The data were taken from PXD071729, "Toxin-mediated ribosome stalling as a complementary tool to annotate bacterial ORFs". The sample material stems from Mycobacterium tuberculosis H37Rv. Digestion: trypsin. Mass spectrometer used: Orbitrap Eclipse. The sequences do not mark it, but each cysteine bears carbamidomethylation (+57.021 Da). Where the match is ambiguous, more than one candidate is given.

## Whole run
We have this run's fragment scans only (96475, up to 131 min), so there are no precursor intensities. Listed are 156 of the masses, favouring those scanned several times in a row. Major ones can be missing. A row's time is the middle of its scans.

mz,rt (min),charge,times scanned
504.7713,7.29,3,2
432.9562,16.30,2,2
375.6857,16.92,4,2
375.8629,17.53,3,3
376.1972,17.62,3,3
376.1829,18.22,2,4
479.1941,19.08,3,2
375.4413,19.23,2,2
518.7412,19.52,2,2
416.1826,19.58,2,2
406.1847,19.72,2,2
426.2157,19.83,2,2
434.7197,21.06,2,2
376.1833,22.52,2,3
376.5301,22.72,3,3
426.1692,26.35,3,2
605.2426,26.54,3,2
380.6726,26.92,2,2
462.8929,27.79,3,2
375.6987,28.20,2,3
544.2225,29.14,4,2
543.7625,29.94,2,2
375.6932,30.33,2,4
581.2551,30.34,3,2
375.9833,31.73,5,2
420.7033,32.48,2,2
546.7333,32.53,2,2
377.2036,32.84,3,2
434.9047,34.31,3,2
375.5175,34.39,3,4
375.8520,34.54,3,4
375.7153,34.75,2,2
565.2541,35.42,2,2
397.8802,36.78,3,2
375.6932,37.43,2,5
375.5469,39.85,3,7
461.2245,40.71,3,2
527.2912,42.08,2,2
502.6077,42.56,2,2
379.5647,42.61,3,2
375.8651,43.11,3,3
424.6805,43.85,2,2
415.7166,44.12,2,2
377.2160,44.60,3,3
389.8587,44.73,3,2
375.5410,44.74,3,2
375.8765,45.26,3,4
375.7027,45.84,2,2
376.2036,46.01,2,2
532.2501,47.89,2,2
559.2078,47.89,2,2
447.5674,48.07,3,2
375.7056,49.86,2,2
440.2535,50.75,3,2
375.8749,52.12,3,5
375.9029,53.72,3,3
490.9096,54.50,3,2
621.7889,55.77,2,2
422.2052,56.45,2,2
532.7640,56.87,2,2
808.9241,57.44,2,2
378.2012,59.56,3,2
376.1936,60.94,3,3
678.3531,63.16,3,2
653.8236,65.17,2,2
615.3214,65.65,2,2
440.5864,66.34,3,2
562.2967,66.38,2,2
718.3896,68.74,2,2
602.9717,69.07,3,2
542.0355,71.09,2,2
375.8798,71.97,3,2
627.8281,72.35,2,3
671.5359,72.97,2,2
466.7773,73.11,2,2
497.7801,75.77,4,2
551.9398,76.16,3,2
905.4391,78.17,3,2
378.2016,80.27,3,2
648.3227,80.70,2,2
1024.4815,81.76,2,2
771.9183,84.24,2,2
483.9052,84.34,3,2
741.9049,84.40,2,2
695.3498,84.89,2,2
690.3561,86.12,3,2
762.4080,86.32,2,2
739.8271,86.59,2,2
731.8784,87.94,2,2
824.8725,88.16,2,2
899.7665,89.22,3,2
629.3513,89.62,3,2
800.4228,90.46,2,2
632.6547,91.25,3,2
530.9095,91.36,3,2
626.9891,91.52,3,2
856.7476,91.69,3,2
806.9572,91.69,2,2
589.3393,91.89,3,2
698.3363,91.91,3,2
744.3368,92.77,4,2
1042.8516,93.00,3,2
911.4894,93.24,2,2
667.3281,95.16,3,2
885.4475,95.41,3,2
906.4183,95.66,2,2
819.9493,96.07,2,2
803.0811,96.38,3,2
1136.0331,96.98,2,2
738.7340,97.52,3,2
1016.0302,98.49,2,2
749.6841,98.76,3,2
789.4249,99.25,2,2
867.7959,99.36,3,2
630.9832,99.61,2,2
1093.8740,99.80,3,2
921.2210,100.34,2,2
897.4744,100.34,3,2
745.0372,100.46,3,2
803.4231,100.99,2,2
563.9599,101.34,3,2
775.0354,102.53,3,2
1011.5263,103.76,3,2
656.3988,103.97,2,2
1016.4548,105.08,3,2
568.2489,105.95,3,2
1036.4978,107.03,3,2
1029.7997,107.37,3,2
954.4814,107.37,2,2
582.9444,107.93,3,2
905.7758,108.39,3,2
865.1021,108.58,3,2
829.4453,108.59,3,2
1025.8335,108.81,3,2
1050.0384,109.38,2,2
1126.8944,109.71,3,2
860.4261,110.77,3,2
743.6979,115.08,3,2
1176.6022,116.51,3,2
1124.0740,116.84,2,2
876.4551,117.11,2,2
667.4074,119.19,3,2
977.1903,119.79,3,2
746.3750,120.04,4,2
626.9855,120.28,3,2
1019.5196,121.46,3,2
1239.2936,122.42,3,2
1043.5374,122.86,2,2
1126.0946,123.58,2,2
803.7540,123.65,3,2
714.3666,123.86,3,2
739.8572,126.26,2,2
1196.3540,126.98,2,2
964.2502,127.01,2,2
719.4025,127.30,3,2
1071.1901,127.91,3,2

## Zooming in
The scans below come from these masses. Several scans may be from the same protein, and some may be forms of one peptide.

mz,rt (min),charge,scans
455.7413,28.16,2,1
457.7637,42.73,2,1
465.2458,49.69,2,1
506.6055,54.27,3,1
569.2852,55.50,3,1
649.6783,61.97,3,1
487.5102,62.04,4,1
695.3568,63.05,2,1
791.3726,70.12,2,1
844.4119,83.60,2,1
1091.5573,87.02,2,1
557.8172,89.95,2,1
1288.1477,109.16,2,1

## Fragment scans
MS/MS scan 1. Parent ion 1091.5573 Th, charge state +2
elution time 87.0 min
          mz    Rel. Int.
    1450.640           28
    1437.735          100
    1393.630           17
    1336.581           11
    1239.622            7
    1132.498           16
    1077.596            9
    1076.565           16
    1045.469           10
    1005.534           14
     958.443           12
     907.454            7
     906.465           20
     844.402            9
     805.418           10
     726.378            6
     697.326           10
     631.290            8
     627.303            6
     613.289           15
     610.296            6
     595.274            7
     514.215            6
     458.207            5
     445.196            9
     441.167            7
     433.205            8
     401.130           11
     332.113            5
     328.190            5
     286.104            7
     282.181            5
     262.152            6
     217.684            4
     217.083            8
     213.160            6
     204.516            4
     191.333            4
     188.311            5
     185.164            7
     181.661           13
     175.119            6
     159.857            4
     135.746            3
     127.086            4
Sequences that fit:
* VLDTDSIPTYAVTGTGGASLSR via the M+1 peak: 0.99
Peak assignments:
| m/z | ion |
|---|---|
| 1437.74 | y15 |
| 906.47 | y10 |
| 1076.57 | y12 |
| 613.29 | b6-H2O |
| 1005.53 | y11 |
| 805.42 | y9 |
| 445.20 | internal-LDTD |
| 217.08 | internal-DT |
| 631.29 | b6 |
| 185.16 | a2 |
| 1239.62 | y13 |
| 213.16 | b2 |
| 726.38 | b7-H2O |
| 175.12 | y1 |
| 262.15 | y2 |
| 328.19 | b3 |

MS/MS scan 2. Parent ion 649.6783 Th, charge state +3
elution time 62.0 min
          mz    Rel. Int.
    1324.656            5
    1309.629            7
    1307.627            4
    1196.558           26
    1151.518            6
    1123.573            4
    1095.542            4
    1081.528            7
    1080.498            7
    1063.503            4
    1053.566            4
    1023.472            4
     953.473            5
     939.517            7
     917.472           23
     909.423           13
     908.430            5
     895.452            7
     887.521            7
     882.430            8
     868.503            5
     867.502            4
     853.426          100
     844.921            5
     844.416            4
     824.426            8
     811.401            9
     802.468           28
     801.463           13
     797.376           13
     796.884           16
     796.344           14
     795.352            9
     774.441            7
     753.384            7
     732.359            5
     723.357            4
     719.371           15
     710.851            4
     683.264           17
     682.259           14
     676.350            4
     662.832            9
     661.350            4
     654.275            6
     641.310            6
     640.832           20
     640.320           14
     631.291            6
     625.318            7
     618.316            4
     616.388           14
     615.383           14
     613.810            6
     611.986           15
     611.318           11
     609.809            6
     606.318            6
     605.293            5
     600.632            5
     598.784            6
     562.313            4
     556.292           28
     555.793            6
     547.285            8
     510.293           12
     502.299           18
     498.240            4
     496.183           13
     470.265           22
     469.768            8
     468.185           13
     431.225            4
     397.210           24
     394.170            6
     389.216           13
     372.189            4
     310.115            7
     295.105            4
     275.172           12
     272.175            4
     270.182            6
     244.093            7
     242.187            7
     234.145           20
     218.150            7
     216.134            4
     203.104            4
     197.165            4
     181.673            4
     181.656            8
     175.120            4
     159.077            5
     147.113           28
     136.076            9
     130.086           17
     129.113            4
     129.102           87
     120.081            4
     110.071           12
Sequences that fit:
* IKIERPDAEAAQDIYSK: 0.99
Peak assignments:
| m/z | ion |
|---|---|
| 853.43 | y15++ |
| 129.10 | y1-H2O |
| 147.11 | y1 |
| 397.21 | y3 |
| 917.47 | y16++ |
| 234.15 | y2 |
| 130.09 | y1-NH3 |
| 796.88 | y14++ |
| 611.99 | y16+++ |
| 719.37 | b13++ |
| 510.29 | y4 |
| 136.08 | imm(Y) |
| 824.43 | y7 |
| 242.19 | b2 |
| 753.38 | y6 |
| 625.32 | y5 |
| 895.45 | y8 |
| 844.92 | y15-NH3++ |
| 732.36 | y13++ |
| 1095.54 | y10 |
| 216.13 | y2-H2O |
| 129.11 | imm(R) |
| 562.31 | b10++ |
| 844.42 | y15-H2O++ |
| 1307.63 | y12 |
| 723.36 | y13-H2O++ |
| 710.85 | b13-NH3++ |
Probably co-isolated: ADGDHWILNGAK (2+, m/z 648.82): y2 218.15, b3 244.09, y3 275.17, y4 389.22, b5 496.18, y5 502.30, y6 615.38, b6 682.26, y7 801.46, b8 908.43

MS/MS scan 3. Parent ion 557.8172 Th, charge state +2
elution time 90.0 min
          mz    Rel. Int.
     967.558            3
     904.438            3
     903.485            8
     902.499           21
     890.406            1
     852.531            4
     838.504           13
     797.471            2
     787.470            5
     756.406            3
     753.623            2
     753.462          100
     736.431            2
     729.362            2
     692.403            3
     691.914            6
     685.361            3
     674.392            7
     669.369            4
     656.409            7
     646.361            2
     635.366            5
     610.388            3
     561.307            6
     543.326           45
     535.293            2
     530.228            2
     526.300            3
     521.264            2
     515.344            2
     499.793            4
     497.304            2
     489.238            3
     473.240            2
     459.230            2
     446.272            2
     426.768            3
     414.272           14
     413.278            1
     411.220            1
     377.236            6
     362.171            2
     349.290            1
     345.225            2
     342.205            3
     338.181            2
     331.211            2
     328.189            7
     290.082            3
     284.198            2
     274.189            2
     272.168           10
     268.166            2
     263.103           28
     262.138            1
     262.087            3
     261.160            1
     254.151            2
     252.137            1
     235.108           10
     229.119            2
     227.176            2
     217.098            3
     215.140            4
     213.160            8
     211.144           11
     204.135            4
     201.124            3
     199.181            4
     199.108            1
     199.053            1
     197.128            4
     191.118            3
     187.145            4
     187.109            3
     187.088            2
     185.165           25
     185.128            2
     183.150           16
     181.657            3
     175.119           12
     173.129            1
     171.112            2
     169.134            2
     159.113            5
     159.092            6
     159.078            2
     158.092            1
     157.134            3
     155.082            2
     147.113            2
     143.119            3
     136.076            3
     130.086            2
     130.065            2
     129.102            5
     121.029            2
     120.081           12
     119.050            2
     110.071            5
Sequences that fit:
* FDVPLPTAVR: 0.99
Peak assignments:
| m/z | ion |
|---|---|
| 753.46 | y7 |
| 543.33 | y5 |
| 263.10 | b2 |
| 183.15 | internal-PL-CO |
| 175.12 | y1 |
| 120.08 | imm(F) |
| 211.14 | internal-PL |
| 272.17 | y5++ |
| 235.11 | a2 |
| 656.41 | y6 |
| 377.24 | y7++ |
| 669.37 | b6 |
| 852.53 | y8 |
| 197.13 | internal-VP |
| 143.12 | internal-AV-CO |
| 967.56 | y9 |
| 426.77 | y8++ |
| 526.30 | y5-NH3 |
| 274.19 | y2 |
| 169.13 | internal-VP-CO |
| 362.17 | b3 |
| 446.27 | y4 |
| 171.11 | internal-AV |
| 459.23 | b4 |
| 736.43 | y7-NH3 |
| 345.23 | y3 |
| 158.09 | y1-NH3 |
| 199.11 | internal-PT |
Probably co-isolated: VIDLIM[Oxidation]PIGK (2+, m/z 557.83): y1 147.11, y2 204.14, b2 213.16, b3 328.19, y4 414.27, y5 561.31, y6 674.39, y8 902.50

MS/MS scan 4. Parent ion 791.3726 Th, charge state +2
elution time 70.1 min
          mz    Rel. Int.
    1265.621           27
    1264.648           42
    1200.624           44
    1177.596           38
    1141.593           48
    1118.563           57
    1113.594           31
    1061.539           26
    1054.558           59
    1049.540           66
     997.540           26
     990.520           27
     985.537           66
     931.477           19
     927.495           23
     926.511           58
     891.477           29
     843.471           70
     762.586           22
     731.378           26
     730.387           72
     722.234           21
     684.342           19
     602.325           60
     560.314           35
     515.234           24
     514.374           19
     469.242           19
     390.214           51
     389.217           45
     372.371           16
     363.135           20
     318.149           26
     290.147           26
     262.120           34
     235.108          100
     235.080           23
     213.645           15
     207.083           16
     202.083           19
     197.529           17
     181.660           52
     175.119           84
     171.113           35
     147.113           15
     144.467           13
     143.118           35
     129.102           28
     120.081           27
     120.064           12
Sequences that fit:
* DFNSGAM[Oxidation]IQNVVDR: 0.99
Peak assignments:
| m/z | ion |
|---|---|
| 235.11 | a2 |
| 175.12 | y1 |
| 730.39 | y6 |
| 843.47 | y7 |
| 602.33 | y5 |
| 926.51 | y8-CH4SO |
| 1118.56 | y10 |
| 1141.59 | y11-CH4SO |
| 389.22 | y3 |
| 990.52 | y8 |
| 120.08 | imm(F) |
| 290.15 | y2 |
| 1061.54 | y9 |
| 997.54 | y9-CH4SO |
| 363.14 | internal-SGAM[Oxidation] |
Probably co-isolated: GIM[Oxidation]SGAGTALM[Oxidation]GIGSAR (2+, m/z 791.39): b2 171.11, b3 318.15, y6 560.31, y9 891.48, y11 1049.54, y13 1177.60

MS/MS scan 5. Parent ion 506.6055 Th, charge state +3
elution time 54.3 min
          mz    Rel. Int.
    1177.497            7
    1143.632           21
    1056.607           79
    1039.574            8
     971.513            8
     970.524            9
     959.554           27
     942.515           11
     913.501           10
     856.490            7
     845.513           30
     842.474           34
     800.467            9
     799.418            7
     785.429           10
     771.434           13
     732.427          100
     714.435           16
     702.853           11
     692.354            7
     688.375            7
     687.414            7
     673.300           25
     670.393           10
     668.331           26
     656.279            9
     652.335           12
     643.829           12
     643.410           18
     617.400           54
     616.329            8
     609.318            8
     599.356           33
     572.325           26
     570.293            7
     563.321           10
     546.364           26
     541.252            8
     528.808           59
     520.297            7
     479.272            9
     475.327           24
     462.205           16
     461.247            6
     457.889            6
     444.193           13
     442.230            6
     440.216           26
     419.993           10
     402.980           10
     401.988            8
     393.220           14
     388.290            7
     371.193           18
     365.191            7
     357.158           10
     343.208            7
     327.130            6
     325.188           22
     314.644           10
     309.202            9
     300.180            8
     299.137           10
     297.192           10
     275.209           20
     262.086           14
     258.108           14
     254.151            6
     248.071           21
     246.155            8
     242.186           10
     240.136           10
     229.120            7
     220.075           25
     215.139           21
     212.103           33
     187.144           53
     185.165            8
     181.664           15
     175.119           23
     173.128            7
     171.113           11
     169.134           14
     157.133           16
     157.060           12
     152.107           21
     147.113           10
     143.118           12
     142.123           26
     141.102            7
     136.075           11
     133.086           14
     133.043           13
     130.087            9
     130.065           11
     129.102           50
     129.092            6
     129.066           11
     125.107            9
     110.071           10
Sequences that fit:
* LTCSPNIDAASLKK: 0.99
Peak assignments:
| m/z | ion |
|---|---|
| 732.43 | y7 |
| 1056.61 | y10 |
| 528.81 | y10++ |
| 617.40 | y6 |
| 187.14 | a2 |
| 129.10 | y1-H2O |
| 212.10 | internal-PN |
| 845.51 | y8 |
| 959.55 | y9 |
| 440.22 | internal-PNID |
| 546.36 | y5 |
| 572.33 | y11++ |
| 673.30 | b6 |
| 220.08 | internal-CS-CO |
| 475.33 | y4 |
| 325.19 | internal-PNI |
| 1143.63 | y11 |
| 248.07 | internal-CS |
| 215.14 | b2 |
| 275.21 | y2 |
| 371.19 | internal-IDAA |
| 462.21 | b4 |
| 262.09 | internal-TC |
| 258.11 | internal-DAA |
| 133.04 | imm(C(cam)) |
| 444.19 | b4-H2O |
| 652.34 | y12++ |
| 643.83 | y12-NH3++ |
| 942.52 | y9-NH3 |
| 702.85 | y13++ |
| 147.11 | y1 |
| 563.32 | y11-H2O++ |
| 242.19 | internal-LK |
| 299.14 | internal-SPN |
| 357.16 | b3-H2O |
| 309.20 | y6++ |
| 656.28 | b6-NH3 |
| 130.09 | y1-NH3 |
| 1039.57 | y10-NH3 |
| 541.25 | b5-H2O |
| 520.30 | y10-NH3++ |
| 229.12 | internal-ID |
| 388.29 | y3 |

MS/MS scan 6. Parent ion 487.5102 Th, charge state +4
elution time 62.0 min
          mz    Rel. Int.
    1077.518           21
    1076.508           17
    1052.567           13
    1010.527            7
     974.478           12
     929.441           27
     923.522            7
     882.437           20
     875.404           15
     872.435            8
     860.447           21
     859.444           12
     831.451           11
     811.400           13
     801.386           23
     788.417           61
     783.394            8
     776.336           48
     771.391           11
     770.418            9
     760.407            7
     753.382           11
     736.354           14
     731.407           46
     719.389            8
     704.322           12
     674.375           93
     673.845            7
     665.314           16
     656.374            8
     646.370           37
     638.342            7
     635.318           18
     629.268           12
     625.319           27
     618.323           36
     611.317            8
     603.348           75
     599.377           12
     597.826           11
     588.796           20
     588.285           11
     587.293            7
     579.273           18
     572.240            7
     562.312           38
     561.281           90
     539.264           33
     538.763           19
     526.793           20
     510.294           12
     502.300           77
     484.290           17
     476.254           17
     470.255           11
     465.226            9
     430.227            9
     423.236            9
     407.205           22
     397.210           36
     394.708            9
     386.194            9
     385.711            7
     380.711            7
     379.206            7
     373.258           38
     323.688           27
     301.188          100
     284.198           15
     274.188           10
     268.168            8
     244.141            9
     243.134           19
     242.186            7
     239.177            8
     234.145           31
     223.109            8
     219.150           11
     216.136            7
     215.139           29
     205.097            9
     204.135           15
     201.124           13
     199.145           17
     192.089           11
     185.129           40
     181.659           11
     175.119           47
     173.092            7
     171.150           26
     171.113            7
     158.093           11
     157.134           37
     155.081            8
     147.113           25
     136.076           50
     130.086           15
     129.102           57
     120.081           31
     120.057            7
The same neutral mass as scan 2, at another charge and at about the same time. Shared peaks include scan 2's b2, b10++, y1, y2, y3, y4, y5 and y6.
Sequences that fit:
* IKIERPDAEAAQDIYSK: 0.99
Peak assignments:
| m/z | ion |
|---|---|
| 129.10 | y1-H2O |
| 136.08 | imm(Y) |
| 562.31 | b10++ |
| 397.21 | y3 |
| 539.26 | y10-H2O++ |
| 234.15 | y2 |
| 625.32 | y5 |
| 147.11 | y1 |
| 1077.52 | y10-H2O |
| 526.79 | b9++ |
| 130.09 | y1-NH3 |
| 736.35 | y6-NH3 |
| 1052.57 | b9 |
| 510.29 | y4 |
| 597.83 | b11++ |
| 753.38 | y6 |
| 923.52 | b8 |
| 216.14 | y2-H2O |
| 242.19 | b2 |
Probably co-isolated: SRYPGLNATEVVR (3+, m/z 487.93): y1 175.12, b2 244.14, y2 274.19, y3 373.26, b3 407.21, y4 502.30, b5 561.28, y5 603.35, b8 859.44

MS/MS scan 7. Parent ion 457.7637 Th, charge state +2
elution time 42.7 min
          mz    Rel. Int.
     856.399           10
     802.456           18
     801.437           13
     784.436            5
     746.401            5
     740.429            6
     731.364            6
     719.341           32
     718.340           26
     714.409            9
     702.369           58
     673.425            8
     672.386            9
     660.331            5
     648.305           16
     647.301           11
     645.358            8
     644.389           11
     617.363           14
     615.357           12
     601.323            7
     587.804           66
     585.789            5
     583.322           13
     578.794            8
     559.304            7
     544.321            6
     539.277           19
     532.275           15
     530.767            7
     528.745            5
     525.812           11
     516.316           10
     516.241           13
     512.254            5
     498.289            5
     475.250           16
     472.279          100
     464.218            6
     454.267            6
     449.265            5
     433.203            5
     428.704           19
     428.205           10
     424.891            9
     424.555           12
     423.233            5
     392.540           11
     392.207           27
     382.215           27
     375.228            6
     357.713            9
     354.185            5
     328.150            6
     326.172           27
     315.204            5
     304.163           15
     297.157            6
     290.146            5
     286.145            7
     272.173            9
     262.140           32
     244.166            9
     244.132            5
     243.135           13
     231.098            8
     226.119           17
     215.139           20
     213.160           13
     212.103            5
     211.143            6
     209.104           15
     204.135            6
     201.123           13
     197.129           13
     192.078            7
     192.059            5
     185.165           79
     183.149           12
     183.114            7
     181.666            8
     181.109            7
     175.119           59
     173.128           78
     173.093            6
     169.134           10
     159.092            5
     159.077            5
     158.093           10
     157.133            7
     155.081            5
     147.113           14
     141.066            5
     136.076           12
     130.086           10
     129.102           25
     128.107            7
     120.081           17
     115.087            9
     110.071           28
Sequences that fit:
* LVTEPIDK: 0.99
Peak assignments:
| m/z | ion |
|---|---|
| 472.28 | y4 |
| 185.17 | a2 |
| 702.37 | y6 |
| 262.14 | y2 |
| 326.17 | internal-PID |
| 129.10 | y1-H2O |
| 147.11 | y1 |
| 801.44 | y7 |
| 213.16 | b2 |
| 130.09 | y1-NH3 |
| 601.32 | y5 |
| 375.23 | y3 |
| 328.15 | internal-TEP |
| 454.27 | y4-H2O |
| 244.13 | y2-H2O |
Probably co-isolated: TVLEAHADVEER (3+, m/z 456.90): y1 175.12, b2 201.12, y2 304.16, y3 433.20, y4 532.28, y5 647.30, y6 718.34

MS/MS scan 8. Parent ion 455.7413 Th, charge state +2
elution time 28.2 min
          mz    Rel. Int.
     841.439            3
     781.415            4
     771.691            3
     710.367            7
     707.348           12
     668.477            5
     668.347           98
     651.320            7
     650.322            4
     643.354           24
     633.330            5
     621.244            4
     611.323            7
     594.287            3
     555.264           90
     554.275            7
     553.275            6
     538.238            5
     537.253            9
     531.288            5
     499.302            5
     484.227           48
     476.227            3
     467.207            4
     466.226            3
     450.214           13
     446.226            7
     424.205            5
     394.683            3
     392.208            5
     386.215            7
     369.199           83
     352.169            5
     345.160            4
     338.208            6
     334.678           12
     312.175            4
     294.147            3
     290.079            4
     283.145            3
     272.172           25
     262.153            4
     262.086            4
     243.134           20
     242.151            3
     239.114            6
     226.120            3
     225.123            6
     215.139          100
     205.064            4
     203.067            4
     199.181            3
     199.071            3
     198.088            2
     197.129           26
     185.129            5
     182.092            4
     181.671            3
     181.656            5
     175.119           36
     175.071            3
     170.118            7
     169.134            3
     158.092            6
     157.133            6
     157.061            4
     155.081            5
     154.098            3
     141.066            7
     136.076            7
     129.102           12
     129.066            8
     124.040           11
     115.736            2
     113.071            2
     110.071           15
Sequences that fit:
* EILADGHR: 0.99
Peak assignments:
| m/z | ion |
|---|---|
| 215.14 | a2 |
| 668.35 | y6 |
| 555.26 | y5 |
| 369.20 | y3 |
| 484.23 | y4 |
| 175.12 | y1 |
| 243.13 | b2 |
| 110.07 | imm(H) |
| 334.68 | y6++ |
| 537.25 | y5-H2O |
| 651.32 | y6-NH3 |
| 157.13 | internal-LA-CO |
| 225.12 | b2-H2O |
| 338.21 | b3-H2O |
| 158.09 | y1-NH3 |
| 185.13 | internal-LA |
| 352.17 | y3-NH3 |
| 538.24 | y5-NH3 |
| 312.18 | y2 |

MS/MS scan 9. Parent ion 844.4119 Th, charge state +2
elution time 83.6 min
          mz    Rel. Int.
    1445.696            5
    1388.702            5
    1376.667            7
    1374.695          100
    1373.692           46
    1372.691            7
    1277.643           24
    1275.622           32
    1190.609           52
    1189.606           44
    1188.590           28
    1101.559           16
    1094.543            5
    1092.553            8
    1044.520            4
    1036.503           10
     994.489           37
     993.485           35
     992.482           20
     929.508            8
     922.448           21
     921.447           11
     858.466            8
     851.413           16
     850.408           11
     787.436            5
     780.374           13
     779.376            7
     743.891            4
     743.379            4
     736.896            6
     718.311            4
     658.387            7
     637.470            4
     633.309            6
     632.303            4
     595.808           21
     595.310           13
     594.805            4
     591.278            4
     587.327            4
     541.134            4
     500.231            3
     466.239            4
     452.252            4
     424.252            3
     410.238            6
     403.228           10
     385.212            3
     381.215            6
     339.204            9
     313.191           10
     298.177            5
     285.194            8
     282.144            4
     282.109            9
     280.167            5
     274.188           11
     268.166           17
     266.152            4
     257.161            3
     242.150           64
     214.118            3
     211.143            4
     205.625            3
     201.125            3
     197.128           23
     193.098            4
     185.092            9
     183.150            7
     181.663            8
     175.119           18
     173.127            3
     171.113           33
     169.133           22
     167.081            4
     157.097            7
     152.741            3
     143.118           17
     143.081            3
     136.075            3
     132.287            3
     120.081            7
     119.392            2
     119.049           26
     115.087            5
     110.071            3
Sequences that fit:
* DSPLSSGDAAELEQLR: 0.90
Peak assignments:
| m/z | ion |
|---|---|
| 1275.62 | y12 |
| 1188.59 | y11 |
| 175.12 | y1 |
| 1101.56 | y10 |
| 282.11 | b3-H2O |
| 929.51 | y8 |
| 858.47 | y7 |
| 658.39 | y5 |
| 787.44 | y6 |
| 1388.70 | y13 |
| 594.81 | y11++ |
| 743.38 | y14++ |
| 1044.52 | y9 |
| 500.23 | b5 |
Probably co-isolated: VAAAPSPVAAAFNDEVR (2+, m/z 842.94): b2 171.11, b3 242.15, y2 274.19, y3 403.23, b5 410.24, y5 632.30, y7 850.41, y8 921.45, y9 992.48, y13 1372.69

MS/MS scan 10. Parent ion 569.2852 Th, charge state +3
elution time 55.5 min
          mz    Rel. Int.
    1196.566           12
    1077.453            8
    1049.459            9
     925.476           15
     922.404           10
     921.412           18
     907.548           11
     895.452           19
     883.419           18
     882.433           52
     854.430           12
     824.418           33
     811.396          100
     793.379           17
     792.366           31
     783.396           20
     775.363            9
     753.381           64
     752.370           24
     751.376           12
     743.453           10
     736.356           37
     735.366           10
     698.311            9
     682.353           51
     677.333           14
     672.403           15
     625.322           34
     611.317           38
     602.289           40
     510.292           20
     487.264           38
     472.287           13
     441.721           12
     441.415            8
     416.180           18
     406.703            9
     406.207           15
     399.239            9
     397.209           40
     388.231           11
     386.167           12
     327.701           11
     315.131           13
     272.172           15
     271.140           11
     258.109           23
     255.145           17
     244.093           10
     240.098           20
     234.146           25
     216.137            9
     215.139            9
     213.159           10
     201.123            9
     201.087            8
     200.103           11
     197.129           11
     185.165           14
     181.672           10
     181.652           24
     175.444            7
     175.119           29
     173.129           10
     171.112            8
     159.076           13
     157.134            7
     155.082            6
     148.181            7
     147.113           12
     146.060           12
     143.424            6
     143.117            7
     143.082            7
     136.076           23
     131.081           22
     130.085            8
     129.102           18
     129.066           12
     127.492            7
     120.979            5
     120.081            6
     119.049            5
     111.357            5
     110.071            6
Relative to scan 6, this peptide measures about 241.18 Da lighter. Recurring here: that scan's y1, y2, y3, y4, y5 and y6. Shifted by that mass, divided by the ion's charge: that scan's b8 to 682.35 (b6 here), b9 to 811.40 (b7 here), b9++ to 406.21 (b7++ here), b10++ to 441.72 (b8++ here).
Sequences that fit:
* IERPDAEAAQDIYSK: 0.99
Peak assignments:
| m/z | ion |
|---|---|
| 811.40 | b7 |
| 753.38 | y6 |
| 882.43 | b8 |
| 682.35 | b6 |
| 397.21 | y3 |
| 611.32 | b5 |
| 736.36 | y6-NH3 |
| 625.32 | y5 |
| 824.42 | y7 |
| 234.15 | y2 |
| 136.08 | imm(Y) |
| 510.29 | y4 |
| 895.45 | y8 |
| 129.10 | y1-H2O |
| 793.38 | b7-H2O |
| 406.21 | b7++ |
| 315.13 | internal-AQD |
| 441.72 | b8++ |
| 147.11 | y1 |
| 386.17 | internal-AAQD |
| 1196.57 | b11 |
| 271.14 | internal-AAQ |
| 200.10 | internal-AQ |
| 244.09 | internal-QD |
| 735.37 | y6-H2O |
| 215.14 | a2 |
| 399.24 | b3 |
| 216.14 | y2-H2O |
| 201.09 | internal-AE |
| 130.09 | y1-NH3 |
| 143.08 | internal-AA |

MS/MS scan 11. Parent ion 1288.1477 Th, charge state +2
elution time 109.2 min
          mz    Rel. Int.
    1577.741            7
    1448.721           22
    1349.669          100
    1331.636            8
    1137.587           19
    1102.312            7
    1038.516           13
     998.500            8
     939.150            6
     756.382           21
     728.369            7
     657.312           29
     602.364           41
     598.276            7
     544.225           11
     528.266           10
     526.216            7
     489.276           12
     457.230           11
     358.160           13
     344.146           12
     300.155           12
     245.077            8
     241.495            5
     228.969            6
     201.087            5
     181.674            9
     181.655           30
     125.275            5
Sequences that fit:
* AEVEDLVLEEVPDVSYADIGGLSR: 0.99
Peak assignments:
| m/z | ion |
|---|---|
| 1349.67 | y13 |
| 602.36 | y6 |
| 657.31 | b6 |
| 1448.72 | y14 |
| 756.38 | b7 |
| 1137.59 | y11 |
| 1038.52 | y10 |
| 358.16 | internal-EVE |
| 489.28 | y5 |
| 300.16 | b3 |
| 344.15 | internal-VED |
| 457.23 | internal-VEDL |
| 544.23 | b5 |
| 998.50 | b9 |
| 1331.64 | y13-H2O |
| 245.08 | internal-ED |
| 526.22 | b5-H2O |
| 201.09 | b2 |

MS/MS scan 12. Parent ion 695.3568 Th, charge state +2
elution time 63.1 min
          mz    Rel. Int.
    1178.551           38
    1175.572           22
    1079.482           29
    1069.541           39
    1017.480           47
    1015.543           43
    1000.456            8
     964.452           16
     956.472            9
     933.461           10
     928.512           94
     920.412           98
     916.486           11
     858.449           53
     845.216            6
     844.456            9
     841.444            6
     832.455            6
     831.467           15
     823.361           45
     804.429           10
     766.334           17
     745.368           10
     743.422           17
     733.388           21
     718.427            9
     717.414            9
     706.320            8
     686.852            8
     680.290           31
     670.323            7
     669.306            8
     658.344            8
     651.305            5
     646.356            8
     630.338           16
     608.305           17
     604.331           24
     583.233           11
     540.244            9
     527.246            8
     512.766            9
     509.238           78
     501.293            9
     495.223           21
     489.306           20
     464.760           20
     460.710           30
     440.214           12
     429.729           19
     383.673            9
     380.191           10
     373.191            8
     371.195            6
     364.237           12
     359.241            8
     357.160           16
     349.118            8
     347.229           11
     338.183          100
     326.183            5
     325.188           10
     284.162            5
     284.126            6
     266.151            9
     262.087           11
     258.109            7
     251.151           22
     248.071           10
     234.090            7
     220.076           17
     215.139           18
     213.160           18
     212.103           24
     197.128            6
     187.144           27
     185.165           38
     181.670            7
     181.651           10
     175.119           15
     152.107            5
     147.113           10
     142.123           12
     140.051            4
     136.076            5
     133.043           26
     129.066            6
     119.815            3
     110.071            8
Against scan 5, the neutral mass is about 128.10 Da lighter. Shared peaks include that scan's b2 and y1. Moved by the same mass: scan 5's y4 to 347.23 (y3 here), y6 to 489.31 (y5 here), y7 to 604.33 (y6 here), y8 to 717.41 (y7 here), y9 to 831.47 (y8 here).
Sequences that fit:
* LTCSPNIDAASLK: 0.99
Peak assignments:
| m/z | ion |
|---|---|
| 928.51 | y9 |
| 1015.54 | y10 |
| 187.14 | a2 |
| 133.04 | imm(C(cam)) |
| 604.33 | y6 |
| 1175.57 | y11 |
| 489.31 | y5 |
| 464.76 | y9++ |
| 215.14 | b2 |
| 357.16 | b3-H2O |
| 831.47 | y8 |
| 440.21 | internal-PNID |
| 347.23 | y3 |
| 325.19 | internal-PNI |
| 147.11 | y1 |
| 717.41 | y7 |
| 349.12 | internal-TCS |
| 258.11 | internal-DAA |
| 197.13 | b2-H2O |
| 371.20 | internal-IDAA |
Probably co-isolated: IHLHELDPNPPGPESDYR (3+, m/z 696.01): y1 175.12, b2 251.15, y2 338.18, b3 364.24, b4 501.29, y4 540.24, b5 630.34, b6 743.42, y6 766.33, y7 823.36, b7 858.45, y8 920.41, b9 1069.54

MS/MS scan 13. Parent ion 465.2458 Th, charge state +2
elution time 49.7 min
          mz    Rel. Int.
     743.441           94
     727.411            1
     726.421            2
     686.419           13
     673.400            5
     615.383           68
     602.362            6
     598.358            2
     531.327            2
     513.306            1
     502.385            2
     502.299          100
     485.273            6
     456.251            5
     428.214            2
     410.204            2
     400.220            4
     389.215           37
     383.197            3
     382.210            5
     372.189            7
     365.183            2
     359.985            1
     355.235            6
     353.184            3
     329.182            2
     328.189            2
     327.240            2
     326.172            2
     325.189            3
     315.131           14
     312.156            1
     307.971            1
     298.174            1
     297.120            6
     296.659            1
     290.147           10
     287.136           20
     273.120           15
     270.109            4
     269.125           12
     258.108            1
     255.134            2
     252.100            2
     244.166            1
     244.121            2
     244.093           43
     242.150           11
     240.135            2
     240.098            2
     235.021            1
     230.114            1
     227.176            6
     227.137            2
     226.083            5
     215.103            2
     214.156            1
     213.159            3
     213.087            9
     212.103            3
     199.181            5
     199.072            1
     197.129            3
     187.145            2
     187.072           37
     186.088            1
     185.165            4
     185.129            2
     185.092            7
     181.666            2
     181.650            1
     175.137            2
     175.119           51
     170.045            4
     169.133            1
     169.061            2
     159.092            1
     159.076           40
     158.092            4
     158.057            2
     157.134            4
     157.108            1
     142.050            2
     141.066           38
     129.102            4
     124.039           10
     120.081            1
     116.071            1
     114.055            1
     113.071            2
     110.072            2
Sequences that fit: no peptide assigned
Part of the spectrum fits: GEGAILVDR (2+, m/z 465.26): y1 175.12, b2 187.07, b3 244.09, y2 290.15, b4 315.13, y3 389.22, b5 428.21, y4 502.30, y5 615.38, y6 686.42, y7 743.44

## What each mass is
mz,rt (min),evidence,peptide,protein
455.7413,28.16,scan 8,EILADGHR,mpa
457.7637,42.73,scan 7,LVTEPIDK,Probable monoxygenase (P71662)
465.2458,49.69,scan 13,unknown,-
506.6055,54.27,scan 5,LTCSPNIDAASLKK,mpa
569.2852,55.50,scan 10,IERPDAEAAQDIYSK,mpa
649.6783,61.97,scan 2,IKIERPDAEAAQDIYSK,mpa
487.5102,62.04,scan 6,IKIERPDAEAAQDIYSK,mpa
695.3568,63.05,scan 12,LTCSPNIDAASLK,mpa
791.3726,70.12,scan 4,DFNSGAM[Oxidation]IQNVVDR,mpa
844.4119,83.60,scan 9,DSPLSSGDAAELEQLR,mpa
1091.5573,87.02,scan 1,VLDTDSIPTYAVTGTGGASLSR via the M+1 peak,Probable monoxygenase (P71662)
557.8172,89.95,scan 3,FDVPLPTAVR,Probable monoxygenase (P71662)
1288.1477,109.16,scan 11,AEVEDLVLEEVPDVSYADIGGLSR,mpa

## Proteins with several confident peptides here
- Scans 1, 3 and 7: 3 peptides of Probable monoxygenase (Rv1393c, P71662). These scans cover residues 210-219, 308-315 and 342-363 of its 492 residues.
- Scans 2, 4, 5, 6, 8, 9, 10, 11 and 12: 8 peptides of Proteasome-associated ATPase (mpa, P9WQN5). These scans cover residues 15-30, 124-137, 166-173, 236-259, 435-451 and 512-525 of its 609 residues.